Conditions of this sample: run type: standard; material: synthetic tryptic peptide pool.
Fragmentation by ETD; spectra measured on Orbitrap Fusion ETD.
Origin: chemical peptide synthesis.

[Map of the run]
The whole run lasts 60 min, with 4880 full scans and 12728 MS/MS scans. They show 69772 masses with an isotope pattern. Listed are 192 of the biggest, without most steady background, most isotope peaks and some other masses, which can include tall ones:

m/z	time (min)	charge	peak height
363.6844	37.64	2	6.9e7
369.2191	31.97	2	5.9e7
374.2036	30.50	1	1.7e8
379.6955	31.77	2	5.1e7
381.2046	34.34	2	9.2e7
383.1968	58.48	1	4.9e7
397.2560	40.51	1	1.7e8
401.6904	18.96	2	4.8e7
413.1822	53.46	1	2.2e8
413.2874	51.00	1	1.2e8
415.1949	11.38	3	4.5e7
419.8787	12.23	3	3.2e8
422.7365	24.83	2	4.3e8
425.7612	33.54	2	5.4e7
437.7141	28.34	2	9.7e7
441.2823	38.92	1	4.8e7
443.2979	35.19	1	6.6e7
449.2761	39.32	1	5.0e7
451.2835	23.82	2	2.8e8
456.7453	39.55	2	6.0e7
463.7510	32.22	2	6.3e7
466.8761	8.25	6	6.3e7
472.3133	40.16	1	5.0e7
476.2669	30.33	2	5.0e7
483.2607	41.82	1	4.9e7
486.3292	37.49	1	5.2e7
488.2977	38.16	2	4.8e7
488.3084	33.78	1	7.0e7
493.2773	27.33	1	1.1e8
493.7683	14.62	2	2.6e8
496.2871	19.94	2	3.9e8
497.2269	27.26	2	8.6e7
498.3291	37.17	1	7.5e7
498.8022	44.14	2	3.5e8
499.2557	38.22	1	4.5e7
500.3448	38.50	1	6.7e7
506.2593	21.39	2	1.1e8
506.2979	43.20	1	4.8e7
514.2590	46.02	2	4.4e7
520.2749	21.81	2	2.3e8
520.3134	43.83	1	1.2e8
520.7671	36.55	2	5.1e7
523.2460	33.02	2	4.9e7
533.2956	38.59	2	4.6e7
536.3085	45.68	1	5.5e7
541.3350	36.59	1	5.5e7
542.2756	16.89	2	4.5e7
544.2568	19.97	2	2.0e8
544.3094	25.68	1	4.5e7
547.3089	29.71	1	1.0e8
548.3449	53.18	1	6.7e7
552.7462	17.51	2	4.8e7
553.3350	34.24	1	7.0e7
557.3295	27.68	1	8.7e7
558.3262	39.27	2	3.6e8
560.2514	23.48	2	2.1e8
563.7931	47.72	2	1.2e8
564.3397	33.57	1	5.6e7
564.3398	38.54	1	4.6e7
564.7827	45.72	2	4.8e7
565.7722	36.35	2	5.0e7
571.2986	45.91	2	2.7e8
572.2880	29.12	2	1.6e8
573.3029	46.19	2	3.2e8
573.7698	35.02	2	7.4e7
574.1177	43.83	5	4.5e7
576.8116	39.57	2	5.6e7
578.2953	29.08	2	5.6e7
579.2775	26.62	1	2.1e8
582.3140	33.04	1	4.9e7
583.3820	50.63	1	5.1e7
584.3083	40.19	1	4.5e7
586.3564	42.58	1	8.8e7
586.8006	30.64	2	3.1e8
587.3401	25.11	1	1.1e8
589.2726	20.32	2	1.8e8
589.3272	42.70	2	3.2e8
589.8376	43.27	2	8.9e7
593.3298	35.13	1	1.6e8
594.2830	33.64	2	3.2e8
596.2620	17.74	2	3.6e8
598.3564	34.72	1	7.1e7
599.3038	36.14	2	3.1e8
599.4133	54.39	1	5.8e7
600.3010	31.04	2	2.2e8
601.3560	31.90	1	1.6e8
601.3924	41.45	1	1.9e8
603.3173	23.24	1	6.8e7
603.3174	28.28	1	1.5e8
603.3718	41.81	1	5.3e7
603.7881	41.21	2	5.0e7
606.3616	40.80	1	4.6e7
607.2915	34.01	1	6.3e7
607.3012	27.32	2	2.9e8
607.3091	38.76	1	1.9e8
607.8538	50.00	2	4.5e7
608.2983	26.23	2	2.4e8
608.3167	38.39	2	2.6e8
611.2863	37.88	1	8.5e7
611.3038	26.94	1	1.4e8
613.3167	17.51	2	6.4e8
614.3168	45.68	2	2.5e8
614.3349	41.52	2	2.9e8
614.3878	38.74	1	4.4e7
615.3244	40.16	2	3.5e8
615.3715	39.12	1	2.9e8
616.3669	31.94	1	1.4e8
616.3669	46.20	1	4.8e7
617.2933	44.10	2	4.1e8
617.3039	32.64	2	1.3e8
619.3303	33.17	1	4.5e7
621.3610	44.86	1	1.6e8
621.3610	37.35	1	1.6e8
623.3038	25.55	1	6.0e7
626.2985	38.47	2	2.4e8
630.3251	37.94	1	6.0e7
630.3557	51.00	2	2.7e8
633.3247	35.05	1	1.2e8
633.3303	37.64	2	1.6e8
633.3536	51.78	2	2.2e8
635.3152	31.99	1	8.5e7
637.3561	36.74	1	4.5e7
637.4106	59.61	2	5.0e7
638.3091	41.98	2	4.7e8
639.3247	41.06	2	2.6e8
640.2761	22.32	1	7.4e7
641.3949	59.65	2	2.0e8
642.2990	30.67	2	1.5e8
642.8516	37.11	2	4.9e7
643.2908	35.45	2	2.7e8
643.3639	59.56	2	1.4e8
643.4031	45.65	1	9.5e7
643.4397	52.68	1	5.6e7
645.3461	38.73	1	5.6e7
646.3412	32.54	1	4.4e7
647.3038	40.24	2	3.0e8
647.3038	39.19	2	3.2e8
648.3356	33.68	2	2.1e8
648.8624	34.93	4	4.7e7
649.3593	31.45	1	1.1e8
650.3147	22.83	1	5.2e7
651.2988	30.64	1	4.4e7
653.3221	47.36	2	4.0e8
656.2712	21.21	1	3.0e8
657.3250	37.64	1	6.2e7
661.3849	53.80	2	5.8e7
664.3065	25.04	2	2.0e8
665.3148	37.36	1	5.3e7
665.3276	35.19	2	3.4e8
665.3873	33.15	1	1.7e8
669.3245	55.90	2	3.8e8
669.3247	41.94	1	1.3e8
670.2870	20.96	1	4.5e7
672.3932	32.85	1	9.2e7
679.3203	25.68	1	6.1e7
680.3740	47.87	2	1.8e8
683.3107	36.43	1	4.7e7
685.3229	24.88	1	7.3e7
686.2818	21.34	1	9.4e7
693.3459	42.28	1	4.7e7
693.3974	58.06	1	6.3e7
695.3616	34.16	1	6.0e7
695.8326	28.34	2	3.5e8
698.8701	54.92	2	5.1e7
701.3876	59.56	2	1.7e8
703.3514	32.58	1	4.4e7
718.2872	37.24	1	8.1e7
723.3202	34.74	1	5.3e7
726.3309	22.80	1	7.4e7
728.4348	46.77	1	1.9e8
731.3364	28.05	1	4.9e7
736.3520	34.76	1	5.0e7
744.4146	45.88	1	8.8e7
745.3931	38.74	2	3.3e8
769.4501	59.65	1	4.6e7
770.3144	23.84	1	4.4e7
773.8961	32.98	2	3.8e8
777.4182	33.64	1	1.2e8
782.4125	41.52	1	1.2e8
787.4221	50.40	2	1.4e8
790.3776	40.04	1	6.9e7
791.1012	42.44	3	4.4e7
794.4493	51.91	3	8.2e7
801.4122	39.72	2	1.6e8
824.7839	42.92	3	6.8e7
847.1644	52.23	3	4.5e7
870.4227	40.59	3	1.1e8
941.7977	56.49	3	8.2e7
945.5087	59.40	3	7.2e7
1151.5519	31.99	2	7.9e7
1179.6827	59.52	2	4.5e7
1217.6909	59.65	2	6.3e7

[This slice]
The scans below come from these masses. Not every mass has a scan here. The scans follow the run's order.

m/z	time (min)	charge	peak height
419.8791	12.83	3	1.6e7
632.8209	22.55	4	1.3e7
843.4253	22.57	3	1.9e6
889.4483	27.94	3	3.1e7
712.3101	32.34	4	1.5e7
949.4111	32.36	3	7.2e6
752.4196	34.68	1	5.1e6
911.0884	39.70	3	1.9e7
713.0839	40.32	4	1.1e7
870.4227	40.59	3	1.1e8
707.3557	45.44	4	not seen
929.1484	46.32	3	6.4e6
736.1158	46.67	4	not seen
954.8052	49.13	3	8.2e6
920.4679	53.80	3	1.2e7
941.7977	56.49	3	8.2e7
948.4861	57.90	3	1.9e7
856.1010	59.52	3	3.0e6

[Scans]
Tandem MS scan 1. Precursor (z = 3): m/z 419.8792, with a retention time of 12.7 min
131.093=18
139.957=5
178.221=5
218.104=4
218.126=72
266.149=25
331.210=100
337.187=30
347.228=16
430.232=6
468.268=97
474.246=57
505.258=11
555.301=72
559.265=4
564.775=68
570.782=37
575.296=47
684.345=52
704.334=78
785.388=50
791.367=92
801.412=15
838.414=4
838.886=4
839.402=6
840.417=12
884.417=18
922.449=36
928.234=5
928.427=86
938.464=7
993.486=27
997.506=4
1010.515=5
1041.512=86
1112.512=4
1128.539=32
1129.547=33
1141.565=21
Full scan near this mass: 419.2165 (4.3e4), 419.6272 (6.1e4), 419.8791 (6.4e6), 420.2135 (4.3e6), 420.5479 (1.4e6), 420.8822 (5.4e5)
Proposed peptides: no peptide assigned

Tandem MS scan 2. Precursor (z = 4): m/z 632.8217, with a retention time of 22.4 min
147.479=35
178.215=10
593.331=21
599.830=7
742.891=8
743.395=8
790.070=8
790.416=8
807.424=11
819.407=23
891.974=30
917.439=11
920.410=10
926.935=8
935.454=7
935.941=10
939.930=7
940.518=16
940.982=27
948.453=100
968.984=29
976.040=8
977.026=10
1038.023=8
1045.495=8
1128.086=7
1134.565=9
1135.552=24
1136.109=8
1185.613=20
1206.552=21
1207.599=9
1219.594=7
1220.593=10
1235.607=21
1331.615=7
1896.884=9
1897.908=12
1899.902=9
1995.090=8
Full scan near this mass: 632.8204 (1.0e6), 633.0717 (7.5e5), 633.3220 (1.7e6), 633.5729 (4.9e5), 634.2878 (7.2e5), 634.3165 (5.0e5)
Proposed peptides: {"GSDSSQALPGQQGTSPPARPHSPLR": "good, 90%"}
Ions assigned: c20^2 = 968.984; z5 = 593.331; z18^2 = 940.518; c10 = 917.439; c11 = 1045.495; z19^2 = 976.040; z23^3 = 790.070; z14^2 isotope = 743.395; z14^2 = 742.891; z11^2 = 599.830; c14 = 1331.615

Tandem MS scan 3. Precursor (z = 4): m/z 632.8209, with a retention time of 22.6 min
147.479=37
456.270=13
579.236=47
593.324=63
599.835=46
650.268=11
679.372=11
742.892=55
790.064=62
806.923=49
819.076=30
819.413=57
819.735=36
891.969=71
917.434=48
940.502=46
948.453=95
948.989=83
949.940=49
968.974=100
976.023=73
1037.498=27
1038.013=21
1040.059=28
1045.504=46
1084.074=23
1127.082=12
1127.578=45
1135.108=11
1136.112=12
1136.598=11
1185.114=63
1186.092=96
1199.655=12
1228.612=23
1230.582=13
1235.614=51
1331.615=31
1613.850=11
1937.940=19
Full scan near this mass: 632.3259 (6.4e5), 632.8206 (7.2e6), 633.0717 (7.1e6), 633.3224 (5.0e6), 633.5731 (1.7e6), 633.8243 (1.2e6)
The same precursor as scan 2 and at about the same time. Recurring here: scan 2's c14, c20^2, z5, z11^2, z14^2, z18^2, z19^2 and z23^3.
Proposed peptides: {"GSDSSQALPGQQGTSPPARPHSPLR": "firm, 99%"}
Ions assigned: c20^2 = 968.974; c24^2 = 1186.092; z19^2 = 976.023; z5 = 593.324; z23^3 = 790.064; z24^3 isotope = 819.413; z14^2 = 742.892; z15^2 = 806.923; c10 = 917.434; c6 = 579.236; z11^2 = 599.835; c11 = 1045.504; z18^2 = 940.502; c14 = 1331.615; z24^3 = 819.076; z20^2 = 1040.059; c21^2 = 1037.498; z4 = 456.270; c13 = 1230.582; z22^2 = 1127.082; z11+H = 1199.655; z15+H = 1613.850; c7 = 650.268

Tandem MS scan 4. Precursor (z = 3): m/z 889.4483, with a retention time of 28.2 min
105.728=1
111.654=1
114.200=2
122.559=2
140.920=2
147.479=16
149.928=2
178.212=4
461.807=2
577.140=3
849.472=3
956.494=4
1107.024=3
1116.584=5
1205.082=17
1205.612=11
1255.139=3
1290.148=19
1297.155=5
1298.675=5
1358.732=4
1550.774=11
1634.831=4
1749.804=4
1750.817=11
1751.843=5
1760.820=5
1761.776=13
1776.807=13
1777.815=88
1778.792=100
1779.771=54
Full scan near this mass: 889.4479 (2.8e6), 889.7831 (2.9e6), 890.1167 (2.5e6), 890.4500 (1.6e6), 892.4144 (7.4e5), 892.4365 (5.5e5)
Proposed peptides: {"AAVVPQEHQGVPQEPQGLPDQQASR": "good, 90%"}
Ions assigned: z24^2 = 1290.148; z22^2 = 1205.082; y14 = 1550.774; c13 = 1358.732; z9+H = 956.494; z15+H = 1634.831; c24^2 = 1255.139; z20^2 = 1107.024; c8 = 849.472

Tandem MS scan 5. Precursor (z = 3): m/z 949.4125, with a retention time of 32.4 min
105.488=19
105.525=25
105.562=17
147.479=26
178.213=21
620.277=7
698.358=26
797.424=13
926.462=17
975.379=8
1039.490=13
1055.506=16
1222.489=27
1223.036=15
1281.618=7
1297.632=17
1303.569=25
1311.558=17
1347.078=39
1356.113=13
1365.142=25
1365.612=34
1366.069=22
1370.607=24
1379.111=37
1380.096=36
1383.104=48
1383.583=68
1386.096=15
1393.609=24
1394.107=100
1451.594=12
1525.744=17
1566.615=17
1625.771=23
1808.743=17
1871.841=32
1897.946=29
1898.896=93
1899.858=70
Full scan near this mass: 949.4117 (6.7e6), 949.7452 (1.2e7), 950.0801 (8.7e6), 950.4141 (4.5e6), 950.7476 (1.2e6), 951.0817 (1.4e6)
Proposed peptides: {"HSYSQDAADAC(cam)DIDEIEEVPTTSHR": "good, 90%"}
Ions assigned: z24^2 = 1347.078; y16 = 1871.841; y6 = 698.358; z23^2 = 1303.569; z14+H = 1625.771; c16 = 1808.743; y13 = 1525.744; c14 = 1566.615; z9 = 1039.490; y7 = 797.424; c13 = 1451.594; z11 = 1281.618; c5 = 620.277

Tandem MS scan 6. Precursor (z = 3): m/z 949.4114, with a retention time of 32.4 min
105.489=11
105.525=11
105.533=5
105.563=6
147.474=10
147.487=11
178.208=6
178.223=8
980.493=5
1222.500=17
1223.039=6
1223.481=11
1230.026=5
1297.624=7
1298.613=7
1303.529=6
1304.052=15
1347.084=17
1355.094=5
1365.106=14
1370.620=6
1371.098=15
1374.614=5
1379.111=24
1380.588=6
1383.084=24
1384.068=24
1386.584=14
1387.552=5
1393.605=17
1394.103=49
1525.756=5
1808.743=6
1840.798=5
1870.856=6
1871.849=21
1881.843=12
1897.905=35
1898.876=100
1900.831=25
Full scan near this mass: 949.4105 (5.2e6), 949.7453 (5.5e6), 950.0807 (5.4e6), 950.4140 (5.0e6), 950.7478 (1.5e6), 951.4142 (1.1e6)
Proposed peptides: {"HSYSQDAADAC(cam)DIDEIEEVPTTSHR": "tentative, 60%"}
Ions assigned: y16 = 1871.849; z24^2 = 1347.084; c11 = 1223.481; c16 = 1808.743; y13 = 1525.756

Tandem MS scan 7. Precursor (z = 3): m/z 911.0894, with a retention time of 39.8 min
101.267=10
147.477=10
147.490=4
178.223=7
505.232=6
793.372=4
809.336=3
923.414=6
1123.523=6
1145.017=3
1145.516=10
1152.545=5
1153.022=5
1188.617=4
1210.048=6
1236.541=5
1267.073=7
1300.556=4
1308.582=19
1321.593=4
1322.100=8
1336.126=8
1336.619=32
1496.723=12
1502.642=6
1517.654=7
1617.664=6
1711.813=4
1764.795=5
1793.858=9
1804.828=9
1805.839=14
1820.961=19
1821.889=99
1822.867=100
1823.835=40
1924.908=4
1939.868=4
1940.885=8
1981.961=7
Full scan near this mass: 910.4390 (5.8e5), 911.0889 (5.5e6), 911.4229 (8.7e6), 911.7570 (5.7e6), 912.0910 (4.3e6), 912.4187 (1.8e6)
Proposed peptides: {"VTPEGEYIPLDHQDVDVGFDGGTDR": "good, 90%"}
Ions assigned: z24^2 = 1308.582; c13 = 1496.723; z18+H = 1940.885; c18 = 1981.961; y14 = 1517.654; z14+H = 1502.642; y5 = 505.232; z12 = 1236.541; c17 = 1924.908; c7 = 793.372; z18 = 1939.868; z21^2 = 1145.017

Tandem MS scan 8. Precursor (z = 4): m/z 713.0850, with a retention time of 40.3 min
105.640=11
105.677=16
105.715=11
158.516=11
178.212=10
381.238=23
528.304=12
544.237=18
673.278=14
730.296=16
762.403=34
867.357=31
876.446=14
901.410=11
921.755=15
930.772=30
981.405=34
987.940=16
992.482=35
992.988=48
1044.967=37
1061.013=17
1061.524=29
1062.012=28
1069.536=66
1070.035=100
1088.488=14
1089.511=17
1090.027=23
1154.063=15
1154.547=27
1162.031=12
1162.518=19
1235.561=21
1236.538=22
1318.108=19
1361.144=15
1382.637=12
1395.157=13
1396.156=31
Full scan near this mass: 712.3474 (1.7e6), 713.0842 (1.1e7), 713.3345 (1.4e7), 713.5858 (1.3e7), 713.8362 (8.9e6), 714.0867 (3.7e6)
Proposed peptides: {"AQDPDEGHNSIQNYTISSNSFFHIK": "good, 90%"}
Ions assigned: z17^2 isotope = 992.988; c19^2 = 1044.967; z17^2 = 992.482; z6 = 762.403; c9 = 981.405; c8 = 867.357; z18^2 isotope = 1061.524; z3 = 381.238; c22^2 = 1235.561; c5 = 544.237; z19^2 = 1089.511; z18^2 = 1061.013; c18^2 = 987.940; c7 = 730.296; z20^2 = 1154.063; c6 = 673.278; c20^2 = 1088.488; z7 = 876.446; c21^2 = 1162.031; z4 = 528.304

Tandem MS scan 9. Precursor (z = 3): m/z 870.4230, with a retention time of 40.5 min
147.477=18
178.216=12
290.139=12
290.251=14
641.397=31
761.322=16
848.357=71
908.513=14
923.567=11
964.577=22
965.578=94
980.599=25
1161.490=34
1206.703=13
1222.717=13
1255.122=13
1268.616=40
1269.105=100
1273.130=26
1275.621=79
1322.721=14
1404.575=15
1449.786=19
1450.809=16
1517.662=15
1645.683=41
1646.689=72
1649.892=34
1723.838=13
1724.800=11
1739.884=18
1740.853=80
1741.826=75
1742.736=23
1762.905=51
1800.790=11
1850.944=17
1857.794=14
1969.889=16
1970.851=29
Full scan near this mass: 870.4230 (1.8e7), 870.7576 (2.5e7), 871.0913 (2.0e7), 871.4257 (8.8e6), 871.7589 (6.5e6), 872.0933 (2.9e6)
Proposed peptides: {"GHM(ox)DLSSSEPSQDIEGPGLSILPAR": "good, 90%"}
Ions assigned: z10+H = 965.578; c15 = 1646.689; c8 = 848.357; z17 = 1762.905; z24^2 = 1268.616; y16 = 1649.892; c11 = 1161.490; z6+H = 641.397; c19 = 1970.851; y10 = 980.599; z10 = 964.577; z14 = 1449.786; z18+H = 1850.944; c7 = 761.322; c13 = 1404.575; c14 = 1517.662; c18 = 1857.794; z12 = 1206.703; y12 = 1222.717; y9 = 923.567; c17 = 1800.790

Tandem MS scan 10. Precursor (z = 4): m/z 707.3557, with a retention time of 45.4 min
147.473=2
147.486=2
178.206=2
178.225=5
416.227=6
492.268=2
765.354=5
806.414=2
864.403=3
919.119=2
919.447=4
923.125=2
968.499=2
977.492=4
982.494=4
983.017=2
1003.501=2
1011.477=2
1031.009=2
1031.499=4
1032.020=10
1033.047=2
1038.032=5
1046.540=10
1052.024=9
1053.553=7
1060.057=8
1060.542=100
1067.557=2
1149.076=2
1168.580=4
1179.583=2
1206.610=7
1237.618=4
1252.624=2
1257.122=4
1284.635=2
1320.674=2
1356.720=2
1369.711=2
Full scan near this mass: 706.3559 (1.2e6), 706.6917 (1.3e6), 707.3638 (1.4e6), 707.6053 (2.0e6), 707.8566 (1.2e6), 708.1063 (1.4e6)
Proposed peptides: {"HSLHLNSSIPC(cam)M(ox)IPFVPVAYDTSPK": "good, 90%"}
Ions assigned: z10 = 1060.542; c18^2 = 1032.020; c21^2 = 1206.610; z4 = 416.227; z7 = 765.354; c17^2 = 982.494; c22^2 = 1257.122; y9 = 977.492; z21^2 = 1168.580; c4 = 492.268; c19^2 = 1067.557; c20^2 = 1149.076; c7 = 806.414; z18^2 = 1011.477

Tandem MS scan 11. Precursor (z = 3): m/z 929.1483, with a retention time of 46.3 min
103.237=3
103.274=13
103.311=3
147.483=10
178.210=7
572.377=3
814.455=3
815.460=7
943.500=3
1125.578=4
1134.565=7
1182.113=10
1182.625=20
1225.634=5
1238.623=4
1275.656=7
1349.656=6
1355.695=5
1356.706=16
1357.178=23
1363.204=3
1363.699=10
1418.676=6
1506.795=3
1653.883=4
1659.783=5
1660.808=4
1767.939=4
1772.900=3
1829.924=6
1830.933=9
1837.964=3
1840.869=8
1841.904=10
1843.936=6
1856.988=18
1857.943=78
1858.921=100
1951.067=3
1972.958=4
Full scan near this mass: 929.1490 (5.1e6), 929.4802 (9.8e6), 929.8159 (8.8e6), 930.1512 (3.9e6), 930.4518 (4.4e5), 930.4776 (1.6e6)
Proposed peptides: {"GYVSNISNPANFHIQLAENESVIIR": "good, 90%"}
Ions assigned: z21^2 isotope = 1182.625; z24^2 = 1356.706; z21^2 = 1182.113; z7+H = 815.460; c11 = 1134.565; c13 = 1418.676; c17 = 1843.936; z22^2 = 1225.634; c18 = 1972.958; z14+H = 1653.883; z15+H = 1767.939; z5+H = 572.377; z8 = 943.500; z7 = 814.455; c16 = 1772.900; z16 = 1837.964

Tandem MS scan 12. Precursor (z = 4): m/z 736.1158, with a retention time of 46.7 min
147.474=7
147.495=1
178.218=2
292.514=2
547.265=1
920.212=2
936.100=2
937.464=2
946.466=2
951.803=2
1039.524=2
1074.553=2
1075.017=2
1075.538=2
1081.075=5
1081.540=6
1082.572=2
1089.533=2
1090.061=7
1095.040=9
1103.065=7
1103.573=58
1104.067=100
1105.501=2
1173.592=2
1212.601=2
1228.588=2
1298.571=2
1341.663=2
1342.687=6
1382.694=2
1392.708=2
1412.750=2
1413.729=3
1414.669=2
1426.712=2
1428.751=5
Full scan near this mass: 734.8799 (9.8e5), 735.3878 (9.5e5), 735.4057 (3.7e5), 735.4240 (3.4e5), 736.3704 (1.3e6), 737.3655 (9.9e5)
Proposed peptides: unassigned

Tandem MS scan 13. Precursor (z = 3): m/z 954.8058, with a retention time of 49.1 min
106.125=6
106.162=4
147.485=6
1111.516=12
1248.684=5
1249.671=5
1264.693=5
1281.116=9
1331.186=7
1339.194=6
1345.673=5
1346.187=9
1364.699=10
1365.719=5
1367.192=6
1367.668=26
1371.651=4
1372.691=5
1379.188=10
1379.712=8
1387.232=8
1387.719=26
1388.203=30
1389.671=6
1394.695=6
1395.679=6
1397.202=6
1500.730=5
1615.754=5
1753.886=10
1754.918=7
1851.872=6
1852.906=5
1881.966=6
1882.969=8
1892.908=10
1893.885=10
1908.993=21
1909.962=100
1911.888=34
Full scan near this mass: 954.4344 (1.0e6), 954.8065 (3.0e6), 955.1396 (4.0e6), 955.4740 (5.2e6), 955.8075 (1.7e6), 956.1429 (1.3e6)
Proposed peptides: {"ADTKGFC(cam)NISLFEDLPLQEPQSPQK": "tentative, 60%"}
Ions assigned: z24^2 = 1388.203; c10 = 1111.516; c24^2 = 1367.192; y11 = 1264.693; z11 = 1248.684; c13 = 1500.730; c14 = 1615.754

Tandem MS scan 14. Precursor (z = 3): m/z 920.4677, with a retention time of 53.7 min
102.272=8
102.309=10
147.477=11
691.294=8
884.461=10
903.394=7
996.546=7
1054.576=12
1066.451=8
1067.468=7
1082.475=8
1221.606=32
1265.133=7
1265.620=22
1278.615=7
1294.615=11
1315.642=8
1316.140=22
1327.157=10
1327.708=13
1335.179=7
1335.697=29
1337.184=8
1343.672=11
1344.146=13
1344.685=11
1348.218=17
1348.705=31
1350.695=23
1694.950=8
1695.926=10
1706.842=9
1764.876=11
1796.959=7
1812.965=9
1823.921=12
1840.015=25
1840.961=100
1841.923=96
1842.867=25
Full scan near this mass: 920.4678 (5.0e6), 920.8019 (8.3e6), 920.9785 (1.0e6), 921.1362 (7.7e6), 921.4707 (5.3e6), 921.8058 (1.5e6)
Proposed peptides: {"ITSLPAM(ox)HLGLLSDLVYLDC(cam)QNNR": "good, 90%"}
Ions assigned: z21^2 = 1221.606; z23^2 isotope = 1316.140; c10 = 1054.576; c8 = 884.461; z14 = 1706.842; z8 = 1066.451; y5 = 691.294; z23^2 = 1315.642; c16 = 1694.950; y8 = 1082.475; z22^2 = 1265.133; z10 = 1278.615; z8+H = 1067.468; c9-H = 996.546; z7 = 903.394

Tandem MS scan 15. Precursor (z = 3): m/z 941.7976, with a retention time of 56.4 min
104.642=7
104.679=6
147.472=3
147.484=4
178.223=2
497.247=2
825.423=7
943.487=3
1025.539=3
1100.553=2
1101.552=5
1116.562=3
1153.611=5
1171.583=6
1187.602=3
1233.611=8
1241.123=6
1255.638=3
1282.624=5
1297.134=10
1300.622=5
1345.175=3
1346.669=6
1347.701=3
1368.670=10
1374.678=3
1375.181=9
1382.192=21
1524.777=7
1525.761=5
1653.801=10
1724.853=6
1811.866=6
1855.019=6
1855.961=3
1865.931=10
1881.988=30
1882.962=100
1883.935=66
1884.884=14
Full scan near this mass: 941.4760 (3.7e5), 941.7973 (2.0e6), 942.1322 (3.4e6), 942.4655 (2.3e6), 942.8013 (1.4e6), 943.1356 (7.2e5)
Proposed peptides: {"DVQHLQSSLQELEEASANQIADLER": "good, 90%"}
Ions assigned: c14 = 1653.801; z23^2 = 1297.134; c7 = 825.423; c13 = 1524.777; c15 = 1724.853; z11 = 1171.583; c16 = 1811.866; z24^2 = 1346.669; c10 = 1153.611; z12 = 1300.622; z10+H = 1101.552; c11 = 1282.624; y11 = 1187.602; z8+H = 943.487; c9 = 1025.539; y10 = 1116.562; c4 = 497.247; z10 = 1100.553

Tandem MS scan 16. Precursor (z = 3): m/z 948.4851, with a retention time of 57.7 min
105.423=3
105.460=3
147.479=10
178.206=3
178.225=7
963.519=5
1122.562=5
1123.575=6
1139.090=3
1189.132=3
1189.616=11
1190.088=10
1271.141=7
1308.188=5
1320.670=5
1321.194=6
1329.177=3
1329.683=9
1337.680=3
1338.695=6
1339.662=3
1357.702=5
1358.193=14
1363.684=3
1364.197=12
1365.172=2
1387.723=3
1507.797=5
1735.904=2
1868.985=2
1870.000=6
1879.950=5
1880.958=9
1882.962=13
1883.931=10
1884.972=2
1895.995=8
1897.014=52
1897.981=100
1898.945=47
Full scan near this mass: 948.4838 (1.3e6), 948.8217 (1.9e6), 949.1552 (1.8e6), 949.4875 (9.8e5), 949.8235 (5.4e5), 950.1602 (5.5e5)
Proposed peptides: {"TSVYTSPLPFIFHNTTPSFNQLFGK": "good, 90%"}
Ions assigned: c24^2 isotope = 1358.193; z16+H = 1882.962; z10+H = 1123.575; c24^2 = 1357.702; c13 = 1507.797; z10 = 1122.562; c9 = 963.519; z24^2 = 1363.684; z12 = 1337.680; z21^2 = 1189.132; c23^2 = 1329.177

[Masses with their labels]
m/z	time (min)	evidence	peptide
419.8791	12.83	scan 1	not assigned
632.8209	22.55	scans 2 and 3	GSDSSQALPGQQGTSPPARPHSPLR
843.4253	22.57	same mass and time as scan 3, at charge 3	GSDSSQALPGQQGTSPPARPHSPLR
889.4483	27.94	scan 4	AAVVPQEHQGVPQEPQGLPDQQASR
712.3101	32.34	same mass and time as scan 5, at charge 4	HSYSQDAADAC(cam)DIDEIEEVPTTSHR
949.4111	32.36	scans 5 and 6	HSYSQDAADAC(cam)DIDEIEEVPTTSHR
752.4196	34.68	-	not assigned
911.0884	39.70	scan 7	VTPEGEYIPLDHQDVDVGFDGGTDR
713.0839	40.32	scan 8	AQDPDEGHNSIQNYTISSNSFFHIK
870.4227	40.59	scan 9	GHM(ox)DLSSSEPSQDIEGPGLSILPAR
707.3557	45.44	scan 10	HSLHLNSSIPC(cam)M(ox)IPFVPVAYDTSPK
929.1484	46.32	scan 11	GYVSNISNPANFHIQLAENESVIIR
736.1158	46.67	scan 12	not assigned
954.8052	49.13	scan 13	ADTKGFC(cam)NISLFEDLPLQEPQSPQK (uncertain)
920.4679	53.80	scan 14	ITSLPAM(ox)HLGLLSDLVYLDC(cam)QNNR
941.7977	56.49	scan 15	DVQHLQSSLQELEEASANQIADLER
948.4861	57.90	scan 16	TSVYTSPLPFIFHNTTPSFNQLFGK
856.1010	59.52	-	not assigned